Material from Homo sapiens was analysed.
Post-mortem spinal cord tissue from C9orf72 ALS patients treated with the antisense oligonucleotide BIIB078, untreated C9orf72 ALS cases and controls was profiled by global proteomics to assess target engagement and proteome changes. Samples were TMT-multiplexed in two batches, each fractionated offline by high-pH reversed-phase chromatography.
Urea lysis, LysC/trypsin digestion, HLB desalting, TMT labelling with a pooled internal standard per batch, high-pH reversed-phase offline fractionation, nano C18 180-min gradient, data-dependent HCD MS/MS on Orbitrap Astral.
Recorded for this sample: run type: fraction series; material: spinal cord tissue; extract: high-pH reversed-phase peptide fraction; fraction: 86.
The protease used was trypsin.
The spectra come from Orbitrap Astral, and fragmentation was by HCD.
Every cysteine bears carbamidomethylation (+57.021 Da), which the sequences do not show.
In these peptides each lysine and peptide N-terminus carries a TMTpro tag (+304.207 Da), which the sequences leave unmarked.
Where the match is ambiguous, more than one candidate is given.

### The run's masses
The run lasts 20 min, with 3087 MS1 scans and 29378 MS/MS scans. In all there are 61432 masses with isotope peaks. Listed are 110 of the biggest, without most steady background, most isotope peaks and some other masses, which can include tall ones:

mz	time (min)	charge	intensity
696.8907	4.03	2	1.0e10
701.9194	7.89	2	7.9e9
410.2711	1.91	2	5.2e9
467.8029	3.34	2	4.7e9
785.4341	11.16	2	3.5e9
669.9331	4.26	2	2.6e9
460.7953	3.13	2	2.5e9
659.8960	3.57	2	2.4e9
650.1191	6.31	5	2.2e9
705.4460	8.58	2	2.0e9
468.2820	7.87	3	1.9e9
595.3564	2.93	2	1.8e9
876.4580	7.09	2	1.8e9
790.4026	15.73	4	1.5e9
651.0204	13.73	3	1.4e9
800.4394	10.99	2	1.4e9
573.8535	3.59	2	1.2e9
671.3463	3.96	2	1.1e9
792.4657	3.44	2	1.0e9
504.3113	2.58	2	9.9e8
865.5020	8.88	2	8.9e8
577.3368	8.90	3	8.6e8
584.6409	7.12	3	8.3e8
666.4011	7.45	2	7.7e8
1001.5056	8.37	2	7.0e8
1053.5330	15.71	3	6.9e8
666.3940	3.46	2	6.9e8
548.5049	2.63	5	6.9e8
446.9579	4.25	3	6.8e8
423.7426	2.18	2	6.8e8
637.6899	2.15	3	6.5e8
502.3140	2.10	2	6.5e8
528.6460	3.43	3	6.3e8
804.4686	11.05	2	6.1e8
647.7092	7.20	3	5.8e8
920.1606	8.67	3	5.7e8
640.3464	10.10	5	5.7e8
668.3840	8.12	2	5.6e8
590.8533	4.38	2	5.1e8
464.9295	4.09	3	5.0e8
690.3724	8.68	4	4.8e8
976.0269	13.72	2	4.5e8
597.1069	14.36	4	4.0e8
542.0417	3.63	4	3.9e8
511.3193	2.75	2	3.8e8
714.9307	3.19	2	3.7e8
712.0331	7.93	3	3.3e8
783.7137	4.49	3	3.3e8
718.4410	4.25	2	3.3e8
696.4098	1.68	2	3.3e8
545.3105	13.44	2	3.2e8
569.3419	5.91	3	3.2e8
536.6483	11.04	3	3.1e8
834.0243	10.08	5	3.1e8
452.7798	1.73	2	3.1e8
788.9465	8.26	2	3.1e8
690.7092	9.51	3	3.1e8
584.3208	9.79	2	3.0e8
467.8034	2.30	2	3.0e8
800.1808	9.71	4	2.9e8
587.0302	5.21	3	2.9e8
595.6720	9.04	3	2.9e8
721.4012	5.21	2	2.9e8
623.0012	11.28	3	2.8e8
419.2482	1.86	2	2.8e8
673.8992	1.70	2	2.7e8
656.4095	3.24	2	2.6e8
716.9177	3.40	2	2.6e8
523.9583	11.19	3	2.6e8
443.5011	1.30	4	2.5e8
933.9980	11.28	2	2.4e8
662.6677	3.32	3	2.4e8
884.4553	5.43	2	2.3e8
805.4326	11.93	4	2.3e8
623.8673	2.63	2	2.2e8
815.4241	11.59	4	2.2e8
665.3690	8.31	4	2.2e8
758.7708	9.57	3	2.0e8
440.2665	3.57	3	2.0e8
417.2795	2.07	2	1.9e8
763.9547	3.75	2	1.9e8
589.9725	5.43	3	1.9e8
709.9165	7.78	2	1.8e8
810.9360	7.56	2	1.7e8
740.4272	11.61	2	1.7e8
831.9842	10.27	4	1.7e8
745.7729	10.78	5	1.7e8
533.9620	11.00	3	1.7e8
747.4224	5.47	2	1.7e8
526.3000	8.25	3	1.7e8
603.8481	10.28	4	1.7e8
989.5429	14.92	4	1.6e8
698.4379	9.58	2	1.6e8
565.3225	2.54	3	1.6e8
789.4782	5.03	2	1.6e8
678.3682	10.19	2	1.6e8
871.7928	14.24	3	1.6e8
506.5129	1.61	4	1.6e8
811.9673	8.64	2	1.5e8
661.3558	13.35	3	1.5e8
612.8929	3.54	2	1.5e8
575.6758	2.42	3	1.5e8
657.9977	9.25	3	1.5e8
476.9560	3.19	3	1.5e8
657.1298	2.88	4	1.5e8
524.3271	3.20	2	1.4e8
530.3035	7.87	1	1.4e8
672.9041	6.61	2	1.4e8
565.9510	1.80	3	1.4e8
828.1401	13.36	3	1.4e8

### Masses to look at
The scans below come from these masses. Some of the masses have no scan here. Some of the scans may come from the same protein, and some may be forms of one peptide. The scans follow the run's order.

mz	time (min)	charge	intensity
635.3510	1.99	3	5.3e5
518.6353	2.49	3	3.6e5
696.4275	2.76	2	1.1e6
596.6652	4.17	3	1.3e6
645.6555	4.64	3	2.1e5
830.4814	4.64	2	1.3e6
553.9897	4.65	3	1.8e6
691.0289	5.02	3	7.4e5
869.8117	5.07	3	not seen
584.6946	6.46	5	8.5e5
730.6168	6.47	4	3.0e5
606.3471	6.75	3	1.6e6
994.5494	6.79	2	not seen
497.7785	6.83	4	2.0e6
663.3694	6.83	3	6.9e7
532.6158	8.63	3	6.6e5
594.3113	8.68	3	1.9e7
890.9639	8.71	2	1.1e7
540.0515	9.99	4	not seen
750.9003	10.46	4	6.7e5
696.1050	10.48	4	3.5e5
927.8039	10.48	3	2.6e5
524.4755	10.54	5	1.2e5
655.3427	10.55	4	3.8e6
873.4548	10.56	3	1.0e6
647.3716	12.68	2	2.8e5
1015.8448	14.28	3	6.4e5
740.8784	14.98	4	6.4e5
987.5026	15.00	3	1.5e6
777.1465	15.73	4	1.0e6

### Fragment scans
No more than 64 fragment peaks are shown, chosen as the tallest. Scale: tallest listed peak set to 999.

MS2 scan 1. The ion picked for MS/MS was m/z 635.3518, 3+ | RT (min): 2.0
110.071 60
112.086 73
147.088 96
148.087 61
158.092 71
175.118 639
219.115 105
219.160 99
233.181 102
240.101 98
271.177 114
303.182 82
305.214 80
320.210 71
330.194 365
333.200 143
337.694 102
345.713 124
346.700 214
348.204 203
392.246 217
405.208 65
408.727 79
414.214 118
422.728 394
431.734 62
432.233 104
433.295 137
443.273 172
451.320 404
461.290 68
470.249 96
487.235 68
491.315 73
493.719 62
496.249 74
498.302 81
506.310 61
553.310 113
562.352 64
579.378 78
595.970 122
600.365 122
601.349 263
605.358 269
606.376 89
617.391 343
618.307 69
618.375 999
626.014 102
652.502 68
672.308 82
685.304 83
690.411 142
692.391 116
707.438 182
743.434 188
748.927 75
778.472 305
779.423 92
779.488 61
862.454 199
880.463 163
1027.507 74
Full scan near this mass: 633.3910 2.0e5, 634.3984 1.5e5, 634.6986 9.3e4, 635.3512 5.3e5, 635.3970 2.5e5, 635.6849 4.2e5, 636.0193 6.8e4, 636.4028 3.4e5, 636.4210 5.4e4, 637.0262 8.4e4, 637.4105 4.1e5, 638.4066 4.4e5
Top candidate: SVNSSTM[Oxidation]VAQQK 0.99
Protein: Septin-7 (SEPTIN7, Q16181)
Annotated peaks: {"305.214": "intact tag", "345.713": "y3-17^2", "392.246": "b1", "451.320": "y1", "491.315": "b2", "562.352": "y2-17", "579.378": "y2", "605.358": "b3", "690.411": "y3-17", "692.391": "b4", "707.438": "y3", "778.472": "y4", "779.423": "b5", "862.454": "b6-18", "880.463": "b6", "1027.507": "b7"}

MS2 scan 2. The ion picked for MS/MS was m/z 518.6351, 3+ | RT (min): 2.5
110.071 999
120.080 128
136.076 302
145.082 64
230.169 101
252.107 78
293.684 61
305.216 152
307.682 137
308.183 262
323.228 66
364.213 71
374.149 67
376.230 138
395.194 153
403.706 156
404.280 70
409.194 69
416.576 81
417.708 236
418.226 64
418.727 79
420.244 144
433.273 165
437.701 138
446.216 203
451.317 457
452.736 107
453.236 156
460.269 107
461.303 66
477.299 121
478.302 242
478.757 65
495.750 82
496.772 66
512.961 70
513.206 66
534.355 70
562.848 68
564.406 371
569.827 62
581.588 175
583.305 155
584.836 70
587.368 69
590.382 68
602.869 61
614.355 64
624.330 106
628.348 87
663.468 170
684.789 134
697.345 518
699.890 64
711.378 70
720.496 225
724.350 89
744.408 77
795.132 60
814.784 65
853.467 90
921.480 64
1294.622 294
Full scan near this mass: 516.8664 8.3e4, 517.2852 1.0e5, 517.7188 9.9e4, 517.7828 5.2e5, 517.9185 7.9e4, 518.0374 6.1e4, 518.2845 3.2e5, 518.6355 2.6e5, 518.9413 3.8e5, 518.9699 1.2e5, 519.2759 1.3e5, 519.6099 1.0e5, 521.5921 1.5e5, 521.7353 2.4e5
Top candidate: DYNHGVLK 0.99
Protein: Protein ARV1 (ARV1, Q9H2C2)
Annotated peaks: {"110.071": "immonium H", "136.076": "immonium Y", "252.107": "NH internal", "305.216": "intact tag", "409.194": "b4-17^2", "417.708": "b4^2", "420.244": "b1", "437.701": "b5-17^2", "446.216": "b5^2", "451.317": "y1", "495.750": "b6^2", "512.961": "precursor-17^3", "564.406": "y2", "583.305": "b2", "663.468": "y3", "697.345": "b3", "720.496": "y4"}

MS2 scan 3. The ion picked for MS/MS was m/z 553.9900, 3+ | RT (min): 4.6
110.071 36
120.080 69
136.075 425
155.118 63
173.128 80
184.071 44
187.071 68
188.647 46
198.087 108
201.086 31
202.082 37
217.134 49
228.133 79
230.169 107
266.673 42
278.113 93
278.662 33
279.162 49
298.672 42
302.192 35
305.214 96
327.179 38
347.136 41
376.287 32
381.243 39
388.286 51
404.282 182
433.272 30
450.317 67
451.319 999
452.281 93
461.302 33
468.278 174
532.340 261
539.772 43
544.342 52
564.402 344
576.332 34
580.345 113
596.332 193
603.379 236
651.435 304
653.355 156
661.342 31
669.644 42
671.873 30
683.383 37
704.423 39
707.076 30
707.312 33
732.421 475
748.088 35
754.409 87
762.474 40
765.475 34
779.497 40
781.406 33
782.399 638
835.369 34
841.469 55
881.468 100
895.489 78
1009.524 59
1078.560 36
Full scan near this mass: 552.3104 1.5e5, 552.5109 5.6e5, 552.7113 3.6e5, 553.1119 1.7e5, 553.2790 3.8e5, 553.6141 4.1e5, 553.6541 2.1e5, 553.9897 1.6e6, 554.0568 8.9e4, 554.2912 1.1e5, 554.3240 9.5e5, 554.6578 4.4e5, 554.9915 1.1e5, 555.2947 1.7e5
Top candidate: VQAEYNSIK 0.99
Protein: Fibronectin type-III domain-containing protein 3A (FNDC3A, Q9Y2H6)
Annotated peaks: {"136.075": "immonium Y", "184.071": "NS-18 internal", "201.086": "AE internal", "202.082": "NS internal", "278.113": "YN internal", "305.214": "intact tag", "376.287": "a1", "404.282": "b1", "451.319": "y1", "532.340": "b2", "564.402": "y2", "603.379": "b3", "651.435": "y3", "704.423": "a4", "732.421": "b4", "765.475": "y4", "895.489": "b5", "1009.524": "b6"}
Likely interfering peptide: YQGEVQSLK (3+), giving b2 596.332, b3 653.355, y4 779.497, b4 782.399, b5 881.468

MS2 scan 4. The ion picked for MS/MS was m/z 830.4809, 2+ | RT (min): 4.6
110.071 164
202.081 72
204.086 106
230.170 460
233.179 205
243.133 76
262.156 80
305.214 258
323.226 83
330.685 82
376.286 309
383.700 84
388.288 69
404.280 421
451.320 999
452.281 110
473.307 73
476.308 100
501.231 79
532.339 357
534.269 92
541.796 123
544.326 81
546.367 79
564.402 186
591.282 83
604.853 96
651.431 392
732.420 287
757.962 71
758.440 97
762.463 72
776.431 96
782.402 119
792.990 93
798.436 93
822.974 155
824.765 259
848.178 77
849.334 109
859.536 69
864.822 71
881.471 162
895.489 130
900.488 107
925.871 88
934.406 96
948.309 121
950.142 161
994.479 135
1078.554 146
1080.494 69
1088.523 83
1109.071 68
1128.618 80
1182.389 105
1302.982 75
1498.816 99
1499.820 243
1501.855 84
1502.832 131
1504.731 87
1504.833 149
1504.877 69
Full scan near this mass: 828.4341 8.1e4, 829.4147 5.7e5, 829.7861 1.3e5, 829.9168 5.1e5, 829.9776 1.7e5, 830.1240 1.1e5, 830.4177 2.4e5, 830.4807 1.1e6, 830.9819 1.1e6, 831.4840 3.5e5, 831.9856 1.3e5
Same neutral mass as scan 3, in a different charge state and at about the same time. Shared peaks include scan 3's b1, b2, b4, b5, y1, y2 and y3.
Top candidate: VQAEYNSIK 0.99
Protein: Fibronectin type-III domain-containing protein 3A (FNDC3A, Q9Y2H6)
Annotated peaks: {"305.214": "intact tag", "376.286": "a1", "404.280": "b1", "451.320": "y1", "532.339": "b2", "564.402": "y2", "651.431": "y3", "732.420": "b4", "895.489": "b5", "1078.554": "b7-18", "1128.618": "y7"}

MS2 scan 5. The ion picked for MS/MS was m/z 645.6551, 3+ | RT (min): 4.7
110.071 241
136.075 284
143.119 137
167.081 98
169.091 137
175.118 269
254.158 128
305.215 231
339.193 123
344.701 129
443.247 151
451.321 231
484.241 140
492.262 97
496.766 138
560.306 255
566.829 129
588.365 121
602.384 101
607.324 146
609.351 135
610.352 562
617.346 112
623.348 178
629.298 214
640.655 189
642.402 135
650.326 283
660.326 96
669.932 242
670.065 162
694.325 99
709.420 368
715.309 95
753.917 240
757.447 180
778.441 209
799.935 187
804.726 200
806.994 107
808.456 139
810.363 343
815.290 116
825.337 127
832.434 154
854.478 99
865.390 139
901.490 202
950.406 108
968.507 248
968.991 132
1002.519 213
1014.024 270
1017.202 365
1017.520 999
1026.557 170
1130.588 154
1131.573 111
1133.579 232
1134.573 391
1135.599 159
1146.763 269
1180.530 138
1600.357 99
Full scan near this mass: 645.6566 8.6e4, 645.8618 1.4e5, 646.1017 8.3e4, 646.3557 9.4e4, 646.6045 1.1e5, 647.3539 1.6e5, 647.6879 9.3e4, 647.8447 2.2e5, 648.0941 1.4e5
Top candidate: YAAVCVRCPGYGTR via the M+1 peak 0.60
Protein: Transport and Golgi organization protein 2 homolog (TANGO2, Q6ICL3), if the peptide is right
Annotated peaks: {"136.075": "immonium Y", "175.118": "y1", "305.215": "intact tag", "610.352": "b3", "650.326": "y6", "709.420": "b4", "810.363": "y7", "968.507": "b6"}

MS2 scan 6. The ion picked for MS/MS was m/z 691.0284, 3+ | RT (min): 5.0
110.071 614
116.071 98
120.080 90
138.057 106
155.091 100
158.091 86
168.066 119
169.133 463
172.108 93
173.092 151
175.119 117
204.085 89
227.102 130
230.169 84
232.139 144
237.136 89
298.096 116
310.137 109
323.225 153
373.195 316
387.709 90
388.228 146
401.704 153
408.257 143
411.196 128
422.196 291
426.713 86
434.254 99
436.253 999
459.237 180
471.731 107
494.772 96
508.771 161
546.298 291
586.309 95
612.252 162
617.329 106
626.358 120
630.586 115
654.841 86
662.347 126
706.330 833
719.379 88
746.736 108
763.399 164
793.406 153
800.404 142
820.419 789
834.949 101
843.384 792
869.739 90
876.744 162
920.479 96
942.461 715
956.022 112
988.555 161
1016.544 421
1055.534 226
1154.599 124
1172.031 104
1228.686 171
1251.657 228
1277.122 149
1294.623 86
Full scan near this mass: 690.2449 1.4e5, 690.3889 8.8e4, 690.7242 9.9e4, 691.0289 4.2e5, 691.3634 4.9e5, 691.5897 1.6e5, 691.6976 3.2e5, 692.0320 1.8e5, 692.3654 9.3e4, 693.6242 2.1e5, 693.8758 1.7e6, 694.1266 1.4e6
Top candidate: MPETGPVLVHCSAGVGR 0.99
Protein: Receptor-type tyrosine-protein phosphatase gamma (PTPRG, P23470)
Annotated peaks: {"110.071": "immonium H", "158.091": "y1-17", "175.119": "y1", "227.102": "PE internal", "232.139": "y2", "237.136": "VH internal", "298.096": "HC internal", "388.228": "y4", "408.257": "a1", "422.196": "y8^2", "436.253": "b1", "471.731": "y9^2", "546.298": "y6", "617.329": "y12-18^2", "654.841": "y13^2", "662.347": "b3", "706.330": "y7", "763.399": "b4", "820.419": "b5", "843.384": "y8", "920.479": "b15^2", "942.461": "y9", "1016.544": "b7", "1055.534": "y10", "1154.599": "y11", "1228.686": "b9", "1251.657": "y12"}

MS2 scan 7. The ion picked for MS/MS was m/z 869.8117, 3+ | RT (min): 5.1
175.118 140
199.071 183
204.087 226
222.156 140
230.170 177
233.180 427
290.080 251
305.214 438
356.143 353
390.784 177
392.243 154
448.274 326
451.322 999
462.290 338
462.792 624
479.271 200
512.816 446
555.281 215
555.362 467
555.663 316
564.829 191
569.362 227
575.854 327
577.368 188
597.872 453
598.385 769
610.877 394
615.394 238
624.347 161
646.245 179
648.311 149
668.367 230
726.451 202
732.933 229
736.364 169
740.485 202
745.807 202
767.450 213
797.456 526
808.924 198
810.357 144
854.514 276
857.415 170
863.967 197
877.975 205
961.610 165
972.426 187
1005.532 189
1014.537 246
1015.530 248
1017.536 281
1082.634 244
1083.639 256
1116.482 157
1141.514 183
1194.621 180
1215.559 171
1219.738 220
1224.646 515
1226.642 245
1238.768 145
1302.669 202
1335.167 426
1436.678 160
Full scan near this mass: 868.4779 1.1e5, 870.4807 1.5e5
Top candidate: KADTLTPEECQQFK 0.99
Protein: Septin-7 (SEPTIN7, Q16181)
Annotated peaks: {"305.214": "intact tag", "451.322": "y1", "462.290": "b3^2", "512.816": "b4^2", "569.362": "b5^2", "598.385": "y2", "610.877": "b6-18^2", "726.451": "y3", "732.933": "b8^2", "797.456": "b9^2", "854.514": "y4", "1005.532": "b12^2", "1014.537": "y5", "1238.768": "b6"}

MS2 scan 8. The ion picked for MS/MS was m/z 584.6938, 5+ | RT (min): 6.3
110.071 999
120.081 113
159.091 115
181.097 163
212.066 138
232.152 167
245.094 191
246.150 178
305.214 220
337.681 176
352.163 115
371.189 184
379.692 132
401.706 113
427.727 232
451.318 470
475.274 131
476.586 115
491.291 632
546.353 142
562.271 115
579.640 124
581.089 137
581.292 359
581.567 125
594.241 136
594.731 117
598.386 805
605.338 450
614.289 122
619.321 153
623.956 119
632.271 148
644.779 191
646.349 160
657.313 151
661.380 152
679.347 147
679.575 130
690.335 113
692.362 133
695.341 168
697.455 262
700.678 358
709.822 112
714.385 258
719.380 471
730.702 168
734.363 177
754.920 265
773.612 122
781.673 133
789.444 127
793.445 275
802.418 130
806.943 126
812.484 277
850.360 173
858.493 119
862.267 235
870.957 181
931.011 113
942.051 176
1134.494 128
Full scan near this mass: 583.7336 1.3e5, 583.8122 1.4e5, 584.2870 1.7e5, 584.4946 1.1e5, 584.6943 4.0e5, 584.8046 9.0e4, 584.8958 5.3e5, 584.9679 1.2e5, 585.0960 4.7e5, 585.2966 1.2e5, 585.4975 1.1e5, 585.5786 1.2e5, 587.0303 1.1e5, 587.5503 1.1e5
Top candidate: WNNTPM[Oxidation]DEALHFGHHDVFK 0.99
Protein: Glutaminase kidney isoform, mitochondrial (GLS, O94925)
Annotated peaks: {"110.071": "immonium H", "120.081": "immonium F", "159.091": "immonium W", "245.094": "PM[Oxidation] internal", "305.214": "intact tag", "352.163": "HDV internal", "451.318": "y1", "475.274": "y5^2", "476.586": "y9^3", "491.291": "b1", "581.089": "precursor-18^5", "581.292": "precursor-17^5", "598.386": "y2", "605.338": "b2", "619.321": "y13^3", "697.455": "y3", "700.678": "y15^3", "714.385": "y9^2", "719.380": "b3", "734.363": "y16^3", "802.418": "b4-18", "812.484": "y4", "870.957": "y12^2"}

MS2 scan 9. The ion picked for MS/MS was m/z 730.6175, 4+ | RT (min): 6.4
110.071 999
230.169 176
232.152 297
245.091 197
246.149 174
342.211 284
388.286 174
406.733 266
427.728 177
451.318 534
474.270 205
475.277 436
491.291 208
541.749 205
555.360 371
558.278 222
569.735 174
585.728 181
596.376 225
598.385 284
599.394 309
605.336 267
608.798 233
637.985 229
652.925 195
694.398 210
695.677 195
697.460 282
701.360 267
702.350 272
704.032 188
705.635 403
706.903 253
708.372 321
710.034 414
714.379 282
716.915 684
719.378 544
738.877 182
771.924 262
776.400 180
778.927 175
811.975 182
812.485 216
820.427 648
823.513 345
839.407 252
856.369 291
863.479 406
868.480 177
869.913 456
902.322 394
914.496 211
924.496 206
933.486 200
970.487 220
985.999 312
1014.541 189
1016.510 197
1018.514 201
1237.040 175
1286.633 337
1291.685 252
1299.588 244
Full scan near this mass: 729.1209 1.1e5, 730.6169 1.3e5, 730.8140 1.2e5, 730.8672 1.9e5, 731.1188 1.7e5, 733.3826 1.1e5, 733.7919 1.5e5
The same neutral mass as scan 8, in a different charge state and at about the same time. Shared peaks include that scan's b2, b3, y1, y2, y3, y4, y5^2 and y9^2.
Top candidate: WNNTPM[Oxidation]DEALHFGHHDVFK 0.99
Protein: Glutaminase kidney isoform, mitochondrial (GLS, O94925)
Annotated peaks: {"110.071": "immonium H", "451.318": "y1", "475.277": "y5^2", "491.291": "b1", "598.385": "y2", "605.336": "b2", "697.460": "y3", "701.360": "b3-18", "702.350": "b3-17", "714.379": "y9^2", "719.378": "b3", "812.485": "y4", "820.427": "b4"}

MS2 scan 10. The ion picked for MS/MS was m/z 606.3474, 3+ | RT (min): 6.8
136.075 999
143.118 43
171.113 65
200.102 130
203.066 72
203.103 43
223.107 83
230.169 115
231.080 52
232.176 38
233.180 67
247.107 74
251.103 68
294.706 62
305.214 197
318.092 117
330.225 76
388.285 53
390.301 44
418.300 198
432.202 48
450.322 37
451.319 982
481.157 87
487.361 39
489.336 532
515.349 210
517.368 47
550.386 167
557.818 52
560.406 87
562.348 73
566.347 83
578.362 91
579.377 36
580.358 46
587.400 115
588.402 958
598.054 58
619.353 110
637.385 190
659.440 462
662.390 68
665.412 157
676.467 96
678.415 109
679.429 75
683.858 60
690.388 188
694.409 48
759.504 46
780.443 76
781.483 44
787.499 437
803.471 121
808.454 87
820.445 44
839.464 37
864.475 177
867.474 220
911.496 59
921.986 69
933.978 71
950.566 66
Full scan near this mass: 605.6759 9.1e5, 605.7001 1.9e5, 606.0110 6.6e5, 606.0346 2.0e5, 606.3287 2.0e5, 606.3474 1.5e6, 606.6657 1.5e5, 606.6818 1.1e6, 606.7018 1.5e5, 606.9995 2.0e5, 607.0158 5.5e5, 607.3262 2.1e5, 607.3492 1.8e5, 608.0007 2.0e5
Top candidate: IAVAQYSDDVK 0.99
Protein: Collagen alpha-3(VI) chain (COL6A3, P12111)
Annotated peaks: {"136.075": "immonium Y", "143.118": "AV-28 internal", "171.113": "AV internal", "200.102": "AQ internal", "203.066": "SD internal", "223.107": "YS-28 internal", "251.103": "YS internal", "305.214": "intact tag", "318.092": "SDD internal", "390.301": "a1", "418.300": "b1", "451.319": "y1", "481.157": "YSDD internal", "489.336": "b2", "550.386": "y2", "560.406": "a3", "588.402": "b3", "659.440": "b4", "665.412": "y3", "759.504": "a5", "780.443": "y4", "787.499": "b5", "867.474": "y5", "950.566": "b6"}
Likely interfering peptide: PLYEGLGSGGEK (3+), giving b2 515.349, y2 580.358, y3 637.385, b3 678.415, y4 694.409, b5 864.475

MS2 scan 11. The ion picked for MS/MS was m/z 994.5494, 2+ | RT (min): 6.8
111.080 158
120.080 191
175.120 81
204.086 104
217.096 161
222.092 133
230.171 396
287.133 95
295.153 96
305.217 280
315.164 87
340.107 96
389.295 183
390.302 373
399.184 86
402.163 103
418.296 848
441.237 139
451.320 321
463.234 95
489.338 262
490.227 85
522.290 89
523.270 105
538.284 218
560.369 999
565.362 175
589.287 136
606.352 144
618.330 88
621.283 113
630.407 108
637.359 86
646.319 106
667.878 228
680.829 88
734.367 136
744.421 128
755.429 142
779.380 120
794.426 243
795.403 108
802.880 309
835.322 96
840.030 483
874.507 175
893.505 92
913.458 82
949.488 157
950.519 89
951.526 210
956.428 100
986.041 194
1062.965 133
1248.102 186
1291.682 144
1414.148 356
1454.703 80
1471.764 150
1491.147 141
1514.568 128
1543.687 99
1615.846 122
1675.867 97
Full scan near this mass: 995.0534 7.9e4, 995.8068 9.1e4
Top candidate: LAAVTYN[Deamidated]GVDNNK 0.90
Protein: Septin-7 (SEPTIN7, Q16181)
Annotated peaks: {"390.302": "a1", "418.296": "b1", "451.320": "y1", "489.338": "b2", "560.369": "b3", "565.362": "y2", "794.426": "y4", "893.505": "y5", "950.519": "y6", "986.041": "precursor-17^2", "1291.682": "b10-18"}

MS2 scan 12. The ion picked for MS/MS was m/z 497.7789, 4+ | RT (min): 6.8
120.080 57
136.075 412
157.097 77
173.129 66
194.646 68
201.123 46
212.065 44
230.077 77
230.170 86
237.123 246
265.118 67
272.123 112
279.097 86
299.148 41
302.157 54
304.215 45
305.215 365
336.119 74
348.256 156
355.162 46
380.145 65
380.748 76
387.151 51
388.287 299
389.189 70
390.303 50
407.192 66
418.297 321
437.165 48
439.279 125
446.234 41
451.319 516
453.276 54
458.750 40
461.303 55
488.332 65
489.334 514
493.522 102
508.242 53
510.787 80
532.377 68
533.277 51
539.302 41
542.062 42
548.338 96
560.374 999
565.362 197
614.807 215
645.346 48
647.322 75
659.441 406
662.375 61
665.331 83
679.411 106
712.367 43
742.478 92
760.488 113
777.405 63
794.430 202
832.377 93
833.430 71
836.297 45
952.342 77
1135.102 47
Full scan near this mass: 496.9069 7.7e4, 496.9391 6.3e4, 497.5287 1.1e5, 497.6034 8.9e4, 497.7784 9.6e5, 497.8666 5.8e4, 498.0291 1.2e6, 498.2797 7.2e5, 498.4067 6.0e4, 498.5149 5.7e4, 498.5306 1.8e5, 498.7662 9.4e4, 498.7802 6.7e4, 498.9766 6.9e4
Same neutral mass as scan 11, in a different charge state and at about the same time. Recurring here: scan 11's b1, b2, b3, y1, y2 and y4.
Top candidate: LAAVTYN[Deamidated]GVDNNK 0.95
Protein: Septin-7 (SEPTIN7, Q16181)
Annotated peaks: {"136.075": "immonium Y", "157.097": "GV internal", "173.129": "VT-28 internal", "201.123": "VT internal", "230.077": "DN internal", "237.123": "TY-28 internal", "265.118": "TY internal", "272.123": "N[Deamidated]GV internal", "279.097": "YN[Deamidated] internal", "305.215": "intact tag", "336.119": "YN[Deamidated]G internal", "380.145": "TYN[Deamidated] internal", "387.151": "N[Deamidated]GVD internal", "390.303": "a1", "418.297": "b1", "437.165": "TYN[Deamidated]G internal", "451.319": "y1", "489.334": "b2", "493.522": "precursor-17^4", "532.377": "a3", "533.277": "y7^2", "548.338": "y2-17", "560.374": "b3", "565.362": "y2", "614.807": "y8^2", "659.441": "b4", "662.375": "y3-17", "665.331": "y9^2", "742.478": "b5-18", "760.488": "b5", "777.405": "y4-17", "794.430": "y4"}

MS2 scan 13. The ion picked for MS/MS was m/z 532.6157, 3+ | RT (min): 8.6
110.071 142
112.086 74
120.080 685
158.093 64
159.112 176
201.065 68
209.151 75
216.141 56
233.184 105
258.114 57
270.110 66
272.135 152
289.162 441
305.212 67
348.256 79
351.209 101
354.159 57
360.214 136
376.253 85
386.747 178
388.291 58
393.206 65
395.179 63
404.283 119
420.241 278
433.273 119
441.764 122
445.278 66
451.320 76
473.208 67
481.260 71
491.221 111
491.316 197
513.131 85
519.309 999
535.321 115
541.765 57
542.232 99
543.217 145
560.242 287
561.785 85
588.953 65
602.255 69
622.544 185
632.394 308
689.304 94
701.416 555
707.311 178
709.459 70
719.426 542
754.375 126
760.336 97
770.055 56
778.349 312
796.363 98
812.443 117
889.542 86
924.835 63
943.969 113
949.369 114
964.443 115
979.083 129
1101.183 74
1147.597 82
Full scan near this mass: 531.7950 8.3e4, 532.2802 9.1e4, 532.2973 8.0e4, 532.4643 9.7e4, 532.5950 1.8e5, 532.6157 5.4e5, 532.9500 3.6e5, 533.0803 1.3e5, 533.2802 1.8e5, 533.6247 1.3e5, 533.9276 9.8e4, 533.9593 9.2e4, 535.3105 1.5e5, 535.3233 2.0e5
Top candidate: DVLSVAFS[Dehydrated]SDNR 0.55; alternatively DVLSVAFSSD[Dehydrated]NR 0.20; alternatively DVLSVAFSS[Dehydrated]DNR 0.15
The doubt is over which residue is modified.
Protein: Small ribosomal subunit protein RACK1 (RACK1, P63244)
Annotated peaks (top candidate): {"112.086": "immonium R-17", "120.080": "immonium F", "158.093": "y1-17", "272.135": "y2-17", "289.162": "y2", "305.212": "intact tag", "354.159": "y6^2", "420.241": "b1", "473.208": "y4-18", "491.221": "y4", "491.316": "a2", "519.309": "b2", "542.232": "y5-18", "543.217": "y5-17", "560.242": "y5", "632.394": "b3", "689.304": "y6-18", "701.416": "b4-18", "707.311": "y6", "719.426": "b4", "760.336": "y7-18", "778.349": "y7", "964.443": "y9"}

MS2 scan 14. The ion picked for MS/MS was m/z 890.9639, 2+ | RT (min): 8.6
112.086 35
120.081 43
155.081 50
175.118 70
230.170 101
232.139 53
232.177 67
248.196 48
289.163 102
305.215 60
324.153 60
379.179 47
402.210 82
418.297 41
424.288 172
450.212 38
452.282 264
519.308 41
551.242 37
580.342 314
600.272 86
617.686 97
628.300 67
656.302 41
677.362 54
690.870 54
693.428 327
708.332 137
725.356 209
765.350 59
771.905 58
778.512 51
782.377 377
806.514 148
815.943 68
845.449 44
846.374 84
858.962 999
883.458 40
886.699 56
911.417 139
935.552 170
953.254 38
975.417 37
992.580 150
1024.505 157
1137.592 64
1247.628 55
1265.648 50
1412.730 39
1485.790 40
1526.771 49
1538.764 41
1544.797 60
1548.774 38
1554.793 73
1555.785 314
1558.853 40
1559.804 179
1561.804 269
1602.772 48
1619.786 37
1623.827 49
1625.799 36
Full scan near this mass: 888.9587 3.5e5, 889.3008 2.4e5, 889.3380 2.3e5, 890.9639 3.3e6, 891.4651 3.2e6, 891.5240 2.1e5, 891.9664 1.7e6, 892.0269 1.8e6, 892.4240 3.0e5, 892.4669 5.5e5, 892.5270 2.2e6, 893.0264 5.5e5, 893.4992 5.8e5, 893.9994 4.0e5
Top candidate: FQLLEGPPESM[Oxidation]GR 0.99
Protein: Rab GDP dissociation inhibitor alpha (GDI1, P31150)
Annotated peaks: {"112.086": "immonium R-17", "120.081": "immonium F", "175.118": "y1", "232.139": "y2", "305.215": "intact tag", "324.153": "PPE internal", "379.179": "y3", "402.210": "y4-64", "424.288": "a1", "452.282": "b1", "580.342": "b2", "628.300": "y6-64", "693.428": "b3", "725.356": "y7-64", "778.512": "a4", "782.377": "y8-64", "806.514": "b4", "846.374": "y8", "858.962": "precursor-64^2", "911.417": "y9-64", "935.552": "b5", "975.417": "y9", "992.580": "b6", "1024.505": "y10-64", "1137.592": "y11-64", "1265.648": "y12-64", "1485.790": "b11-64"}

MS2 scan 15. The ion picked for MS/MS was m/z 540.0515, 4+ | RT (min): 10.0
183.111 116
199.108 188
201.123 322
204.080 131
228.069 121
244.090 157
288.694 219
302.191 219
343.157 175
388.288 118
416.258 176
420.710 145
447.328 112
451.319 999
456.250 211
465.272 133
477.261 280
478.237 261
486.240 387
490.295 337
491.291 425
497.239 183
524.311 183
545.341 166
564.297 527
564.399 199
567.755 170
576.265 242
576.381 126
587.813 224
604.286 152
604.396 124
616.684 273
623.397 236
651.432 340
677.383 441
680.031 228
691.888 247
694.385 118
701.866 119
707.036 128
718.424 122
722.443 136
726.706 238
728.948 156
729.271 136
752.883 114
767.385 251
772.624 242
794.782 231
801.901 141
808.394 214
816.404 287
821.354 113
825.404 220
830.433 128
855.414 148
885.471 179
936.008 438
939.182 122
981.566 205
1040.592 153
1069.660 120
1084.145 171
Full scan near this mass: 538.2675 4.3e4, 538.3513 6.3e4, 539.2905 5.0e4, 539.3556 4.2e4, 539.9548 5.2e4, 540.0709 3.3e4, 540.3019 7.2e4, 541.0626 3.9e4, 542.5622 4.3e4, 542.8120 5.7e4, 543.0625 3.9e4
Top candidate: GDSIDQCALIQSIK via the M+1 peak 0.70
Protein: Collagen alpha-3(VI) chain (COL6A3, P12111), if the peptide is right
Annotated peaks: {"451.319": "y1", "477.261": "b2", "564.297": "b3", "564.399": "y2", "651.432": "y3", "677.383": "b4"}

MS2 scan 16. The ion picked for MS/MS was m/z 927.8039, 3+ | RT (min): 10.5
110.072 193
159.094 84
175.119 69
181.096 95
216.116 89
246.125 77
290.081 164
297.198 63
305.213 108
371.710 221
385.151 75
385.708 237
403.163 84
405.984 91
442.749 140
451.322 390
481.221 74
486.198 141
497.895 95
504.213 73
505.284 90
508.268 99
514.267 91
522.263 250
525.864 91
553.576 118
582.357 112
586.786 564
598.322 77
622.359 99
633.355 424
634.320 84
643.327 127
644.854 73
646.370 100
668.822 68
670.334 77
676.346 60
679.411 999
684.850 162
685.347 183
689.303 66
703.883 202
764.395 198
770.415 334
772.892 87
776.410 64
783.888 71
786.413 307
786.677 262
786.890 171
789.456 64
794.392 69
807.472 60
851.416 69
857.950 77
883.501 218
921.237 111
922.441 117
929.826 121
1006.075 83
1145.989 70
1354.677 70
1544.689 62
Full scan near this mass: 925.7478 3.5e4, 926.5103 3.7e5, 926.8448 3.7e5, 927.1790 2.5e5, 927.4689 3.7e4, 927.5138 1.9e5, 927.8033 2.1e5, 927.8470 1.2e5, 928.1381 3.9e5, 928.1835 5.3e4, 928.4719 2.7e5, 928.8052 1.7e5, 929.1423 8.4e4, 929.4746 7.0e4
Top candidate: VNDHICEITWECLQPMK 0.99
Protein: Fibronectin type-III domain-containing protein 3A (FNDC3A, Q9Y2H6)
Annotated peaks: {"110.072": "immonium H", "159.094": "immonium W", "290.081": "CE internal", "305.213": "intact tag", "385.151": "ICE-18 internal", "385.708": "b4^2", "403.163": "ICE internal", "451.322": "y1", "504.213": "CEIT internal", "522.263": "b6^2", "582.357": "y2", "586.786": "b7^2", "633.355": "b3", "634.320": "b8-18^2", "643.327": "b8^2", "679.411": "y3", "684.850": "b9-18^2", "685.347": "b9-17^2", "770.415": "b4", "786.890": "b10^2", "789.456": "y4-18", "807.472": "y4", "851.416": "b11^2", "883.501": "b5", "922.441": "b12-18^2"}

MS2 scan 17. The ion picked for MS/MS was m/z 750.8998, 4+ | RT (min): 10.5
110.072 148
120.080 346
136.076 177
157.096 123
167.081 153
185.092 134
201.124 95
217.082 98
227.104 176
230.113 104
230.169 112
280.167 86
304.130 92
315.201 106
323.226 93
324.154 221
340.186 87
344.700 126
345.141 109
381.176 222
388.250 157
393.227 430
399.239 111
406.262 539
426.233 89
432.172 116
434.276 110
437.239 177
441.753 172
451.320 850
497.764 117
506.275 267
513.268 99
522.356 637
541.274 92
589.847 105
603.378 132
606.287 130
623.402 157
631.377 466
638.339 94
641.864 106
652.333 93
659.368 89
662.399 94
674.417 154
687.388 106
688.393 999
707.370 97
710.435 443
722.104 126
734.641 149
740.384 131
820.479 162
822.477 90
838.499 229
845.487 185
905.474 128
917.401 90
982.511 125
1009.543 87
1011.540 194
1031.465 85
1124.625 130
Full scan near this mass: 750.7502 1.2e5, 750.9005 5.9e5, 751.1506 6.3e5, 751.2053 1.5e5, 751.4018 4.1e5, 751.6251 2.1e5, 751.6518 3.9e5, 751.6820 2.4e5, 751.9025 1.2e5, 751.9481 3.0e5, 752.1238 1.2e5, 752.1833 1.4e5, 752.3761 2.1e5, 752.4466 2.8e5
Top candidate: TPQGPPEIYSDTQFPSLQSTAK 0.99
Protein: Protein CDV3 homolog (CDV3, Q9UKY7)
Annotated peaks: {"120.080": "immonium F", "136.076": "immonium Y", "157.096": "PS-28 internal", "167.081": "PS-18 internal", "185.092": "PS internal", "201.124": "SL internal", "217.082": "DT internal", "227.104": "PE internal", "230.113": "TQ internal", "324.154": "PPE internal", "340.186": "PEI internal", "345.141": "DTQ internal", "381.176": "GPPE internal", "406.262": "b1", "426.233": "PSLQ internal", "432.172": "SDTQ internal", "437.239": "PPEI internal", "451.320": "y1", "513.268": "PSLQS internal", "522.356": "y2", "603.378": "a3", "606.287": "PQGPPE internal", "623.402": "y3", "631.377": "b3", "641.864": "y9^2", "688.393": "b4", "710.435": "y4", "820.479": "y5-18", "838.499": "y5", "1011.540": "b7", "1124.625": "b8"}

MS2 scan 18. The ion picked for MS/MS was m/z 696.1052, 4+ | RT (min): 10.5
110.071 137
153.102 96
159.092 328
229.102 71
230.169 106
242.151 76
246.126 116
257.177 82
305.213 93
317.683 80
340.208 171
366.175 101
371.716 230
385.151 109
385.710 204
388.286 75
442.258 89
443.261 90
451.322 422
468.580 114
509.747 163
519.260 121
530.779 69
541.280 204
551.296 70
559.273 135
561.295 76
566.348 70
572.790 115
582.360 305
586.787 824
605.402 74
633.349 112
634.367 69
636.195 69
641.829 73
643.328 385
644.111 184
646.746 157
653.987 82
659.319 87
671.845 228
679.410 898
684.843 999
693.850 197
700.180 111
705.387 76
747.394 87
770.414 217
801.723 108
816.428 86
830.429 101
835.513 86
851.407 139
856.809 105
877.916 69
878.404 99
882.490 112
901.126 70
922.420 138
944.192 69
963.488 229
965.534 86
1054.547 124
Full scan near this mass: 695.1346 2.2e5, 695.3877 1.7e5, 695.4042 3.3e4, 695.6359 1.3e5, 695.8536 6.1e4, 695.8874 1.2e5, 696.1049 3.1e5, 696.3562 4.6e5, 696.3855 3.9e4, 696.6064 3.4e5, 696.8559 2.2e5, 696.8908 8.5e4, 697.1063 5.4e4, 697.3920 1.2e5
The same neutral mass as scan 16, in a different charge state and at about the same time. The peaks in common include scan 16's b4, b4^2, b7^2, b8^2, b11^2, y1, y2 and y3.
Top candidate: VNDHICEITWECLQPMK 0.99
Protein: Fibronectin type-III domain-containing protein 3A (FNDC3A, Q9Y2H6)
Annotated peaks: {"110.071": "immonium H", "159.092": "immonium W", "229.102": "PM internal", "242.151": "LQ internal", "305.213": "intact tag", "340.208": "y3^2", "366.175": "DHI internal", "385.710": "b4^2", "442.258": "b5^2", "451.322": "y1", "582.360": "y2", "586.787": "b7^2", "633.349": "b3", "643.328": "b8^2", "679.410": "y3", "684.843": "b9-18^2", "693.850": "b9^2", "770.414": "b4", "851.407": "b11^2", "922.420": "b12-18^2"}

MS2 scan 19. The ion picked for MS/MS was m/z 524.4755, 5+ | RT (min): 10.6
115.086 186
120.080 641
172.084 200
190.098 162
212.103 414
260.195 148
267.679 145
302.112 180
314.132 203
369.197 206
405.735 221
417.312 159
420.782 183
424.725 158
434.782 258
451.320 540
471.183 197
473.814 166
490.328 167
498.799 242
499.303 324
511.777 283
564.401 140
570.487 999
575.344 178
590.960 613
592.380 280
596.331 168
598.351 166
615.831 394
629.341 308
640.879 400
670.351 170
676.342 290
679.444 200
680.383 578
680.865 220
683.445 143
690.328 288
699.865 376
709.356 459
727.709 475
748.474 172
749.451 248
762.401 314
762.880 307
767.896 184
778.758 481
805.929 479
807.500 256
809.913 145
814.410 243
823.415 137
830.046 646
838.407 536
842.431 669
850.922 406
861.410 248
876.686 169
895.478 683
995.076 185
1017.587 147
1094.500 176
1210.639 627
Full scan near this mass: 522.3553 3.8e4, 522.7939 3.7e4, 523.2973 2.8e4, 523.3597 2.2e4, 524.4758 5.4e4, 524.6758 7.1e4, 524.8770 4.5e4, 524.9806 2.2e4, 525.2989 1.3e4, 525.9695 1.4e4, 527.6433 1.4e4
Top candidate: KMEMEMEQVFEM[Oxidation]K 0.99
Protein: Septin-7 (SEPTIN7, Q16181)
Annotated peaks: {"120.080": "immonium F", "434.782": "b2^2", "451.320": "y1", "499.303": "b3^2", "598.351": "y2", "629.341": "b5^2", "814.410": "b8-18^2", "823.415": "b8^2"}

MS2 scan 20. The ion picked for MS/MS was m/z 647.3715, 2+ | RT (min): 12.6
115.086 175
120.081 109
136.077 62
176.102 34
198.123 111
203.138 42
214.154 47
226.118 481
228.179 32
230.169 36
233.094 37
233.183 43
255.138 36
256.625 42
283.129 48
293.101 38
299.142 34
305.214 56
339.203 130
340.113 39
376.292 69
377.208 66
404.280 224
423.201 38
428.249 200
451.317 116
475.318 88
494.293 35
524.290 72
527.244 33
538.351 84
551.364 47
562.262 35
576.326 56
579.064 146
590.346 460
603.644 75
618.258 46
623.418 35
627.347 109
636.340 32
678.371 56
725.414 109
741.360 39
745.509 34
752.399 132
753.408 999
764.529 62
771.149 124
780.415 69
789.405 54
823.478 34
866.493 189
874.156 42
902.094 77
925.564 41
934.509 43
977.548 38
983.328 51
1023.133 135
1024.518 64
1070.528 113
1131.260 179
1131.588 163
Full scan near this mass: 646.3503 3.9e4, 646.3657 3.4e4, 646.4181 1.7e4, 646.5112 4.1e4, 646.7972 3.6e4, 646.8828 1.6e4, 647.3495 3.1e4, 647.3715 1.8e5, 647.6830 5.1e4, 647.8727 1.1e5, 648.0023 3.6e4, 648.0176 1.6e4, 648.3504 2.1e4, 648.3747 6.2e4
Top candidate: VADYIPQLA 0.98
Protein: Glutaminase kidney isoform, mitochondrial (GLS, O94925)
Annotated peaks: {"136.077": "immonium Y", "203.138": "y2", "305.214": "intact tag", "339.203": "IPQ internal", "376.292": "a1", "404.280": "b1", "428.249": "y4", "475.318": "b2", "590.346": "b3", "725.414": "a4", "753.408": "b4", "866.493": "b5"}

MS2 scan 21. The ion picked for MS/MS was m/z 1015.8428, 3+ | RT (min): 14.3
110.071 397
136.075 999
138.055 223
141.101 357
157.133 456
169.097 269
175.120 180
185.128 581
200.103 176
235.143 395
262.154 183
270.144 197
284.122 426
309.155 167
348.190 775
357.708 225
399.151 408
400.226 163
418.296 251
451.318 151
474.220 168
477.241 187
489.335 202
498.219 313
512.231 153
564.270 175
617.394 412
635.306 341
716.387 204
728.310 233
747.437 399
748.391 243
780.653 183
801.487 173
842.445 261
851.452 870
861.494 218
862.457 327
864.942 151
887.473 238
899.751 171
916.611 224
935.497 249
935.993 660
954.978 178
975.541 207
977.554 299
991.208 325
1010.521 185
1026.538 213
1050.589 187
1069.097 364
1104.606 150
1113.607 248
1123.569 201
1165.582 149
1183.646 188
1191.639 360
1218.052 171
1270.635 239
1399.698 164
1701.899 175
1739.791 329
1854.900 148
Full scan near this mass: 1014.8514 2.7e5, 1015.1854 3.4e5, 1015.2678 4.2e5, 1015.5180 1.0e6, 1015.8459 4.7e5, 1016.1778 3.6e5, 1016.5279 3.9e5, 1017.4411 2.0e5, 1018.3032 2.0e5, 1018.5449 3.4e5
Top candidate: IAQPSMTASPQTEEFFDLIASSQSR 0.99
Protein: G-protein-signaling modulator 1 (GPSM1, Q86YR5)
Annotated peaks: {"175.120": "y1", "262.154": "y2", "309.155": "y6-18^2", "418.296": "b1", "477.241": "y4", "489.335": "b2", "564.270": "y5", "617.394": "b3", "635.306": "y6", "748.391": "y7", "801.487": "b5", "861.494": "y8", "1104.606": "b8", "1123.569": "y10", "1191.639": "b9", "1270.635": "y11", "1399.698": "y12", "1739.791": "y15-18", "1854.900": "y16"}

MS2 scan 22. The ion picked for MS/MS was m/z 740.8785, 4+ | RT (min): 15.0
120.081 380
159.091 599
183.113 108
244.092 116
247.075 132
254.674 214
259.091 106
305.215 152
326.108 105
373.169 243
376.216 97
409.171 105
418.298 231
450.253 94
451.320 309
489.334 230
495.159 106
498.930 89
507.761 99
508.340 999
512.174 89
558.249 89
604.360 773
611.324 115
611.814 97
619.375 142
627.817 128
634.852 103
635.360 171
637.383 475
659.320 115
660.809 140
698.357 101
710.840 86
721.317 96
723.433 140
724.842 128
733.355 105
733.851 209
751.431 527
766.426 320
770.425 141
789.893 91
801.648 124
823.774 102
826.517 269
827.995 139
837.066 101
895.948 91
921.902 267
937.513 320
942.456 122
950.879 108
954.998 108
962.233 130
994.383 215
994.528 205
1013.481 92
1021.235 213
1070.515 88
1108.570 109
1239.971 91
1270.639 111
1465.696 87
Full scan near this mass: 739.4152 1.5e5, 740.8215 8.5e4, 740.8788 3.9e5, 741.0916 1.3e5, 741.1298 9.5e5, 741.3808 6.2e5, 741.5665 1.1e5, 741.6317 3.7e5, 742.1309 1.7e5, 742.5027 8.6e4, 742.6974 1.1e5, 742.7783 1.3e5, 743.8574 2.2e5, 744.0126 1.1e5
Top candidate: LADFWGNNNEILSGLDMEEGK 0.99
Protein: Transport and Golgi organization protein 2 homolog (TANGO2, Q6ICL3)
Annotated peaks: {"120.081": "immonium F", "159.091": "immonium W", "244.092": "NE internal", "247.075": "DM internal", "254.674": "y2^2", "259.091": "EE internal", "305.215": "intact tag", "373.169": "SGLD internal", "418.298": "b1", "451.320": "y1", "489.334": "b2", "508.340": "y2", "604.360": "b3", "619.375": "y3-18", "637.383": "y3", "723.433": "a4", "751.431": "b4", "766.426": "y4", "937.513": "b5", "994.528": "b6", "1108.570": "b7", "1465.696": "b10"}

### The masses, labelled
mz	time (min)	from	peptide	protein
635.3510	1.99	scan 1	SVNSSTM[Oxidation]VAQQK	SEPTIN7
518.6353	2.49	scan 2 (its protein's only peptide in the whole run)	DYNHGVLK	ARV1 (rests on one peptide)
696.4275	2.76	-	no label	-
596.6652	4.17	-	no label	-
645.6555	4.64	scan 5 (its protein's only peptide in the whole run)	YAAVCVRCPGYGTR via the M+1 peak (uncertain)	TANGO2, if the peptide is right (rests on one peptide)
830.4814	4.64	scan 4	VQAEYNSIK	FNDC3A
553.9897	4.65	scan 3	VQAEYNSIK	FNDC3A
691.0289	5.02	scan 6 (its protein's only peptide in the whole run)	MPETGPVLVHCSAGVGR	PTPRG (rests on one peptide)
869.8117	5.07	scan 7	KADTLTPEECQQFK	SEPTIN7
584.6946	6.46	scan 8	WNNTPM[Oxidation]DEALHFGHHDVFK	GLS
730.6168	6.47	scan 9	WNNTPM[Oxidation]DEALHFGHHDVFK	GLS
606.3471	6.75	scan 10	IAVAQYSDDVK	COL6A3
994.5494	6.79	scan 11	LAAVTYN[Deamidated]GVDNNK	SEPTIN7
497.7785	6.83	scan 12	LAAVTYN[Deamidated]GVDNNK	SEPTIN7
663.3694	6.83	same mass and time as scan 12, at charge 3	LAAVTYN[Deamidated]GVDNNK	SEPTIN7
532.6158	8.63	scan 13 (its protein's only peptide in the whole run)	DVLSVAFS[Dehydrated]SDNR (site uncertain)	RACK1 (rests on one peptide)
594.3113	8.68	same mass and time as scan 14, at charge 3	FQLLEGPPESM[Oxidation]GR	GDI1
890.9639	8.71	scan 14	FQLLEGPPESM[Oxidation]GR	GDI1
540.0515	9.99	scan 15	GDSIDQCALIQSIK via the M+1 peak (uncertain)	COL6A3, if the peptide is right
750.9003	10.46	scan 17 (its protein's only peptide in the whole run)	TPQGPPEIYSDTQFPSLQSTAK	CDV3 (rests on one peptide)
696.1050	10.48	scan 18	VNDHICEITWECLQPMK	FNDC3A
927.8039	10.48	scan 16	VNDHICEITWECLQPMK	FNDC3A
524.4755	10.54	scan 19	KMEMEMEQVFEM[Oxidation]K	SEPTIN7
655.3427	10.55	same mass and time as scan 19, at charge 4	KMEMEMEQVFEM[Oxidation]K	SEPTIN7
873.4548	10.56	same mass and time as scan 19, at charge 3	KMEMEMEQVFEM[Oxidation]K	SEPTIN7
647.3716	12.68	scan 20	VADYIPQLA	GLS
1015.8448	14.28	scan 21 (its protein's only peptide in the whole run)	IAQPSMTASPQTEEFFDLIASSQSR	GPSM1 (rests on one peptide)
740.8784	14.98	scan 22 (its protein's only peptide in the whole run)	LADFWGNNNEILSGLDMEEGK	TANGO2 (rests on one peptide)
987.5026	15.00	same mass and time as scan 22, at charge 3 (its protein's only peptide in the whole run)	LADFWGNNNEILSGLDMEEGK	TANGO2 (rests on one peptide)
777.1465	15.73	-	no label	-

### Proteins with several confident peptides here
- Scans 1, 7, 11, 12 and 19: 4 peptides of Septin-7 (SEPTIN7, Q16181). These scans cover residues 14-25, 195-208, 314-326 and 352-364 of its 437 residues.
- Scans 3, 4, 16 and 18: 2 peptides of Fibronectin type-III domain-containing protein 3A (FNDC3A, Q9Y2H6). These scans cover residues 347-355 and 1058-1074 of its 1198 residues.
- Scans 8, 9 and 20: 2 peptides of Glutaminase kidney isoform, mitochondrial (GLS, O94925). These scans cover residues 246-254 and 619-637 of its 669 residues.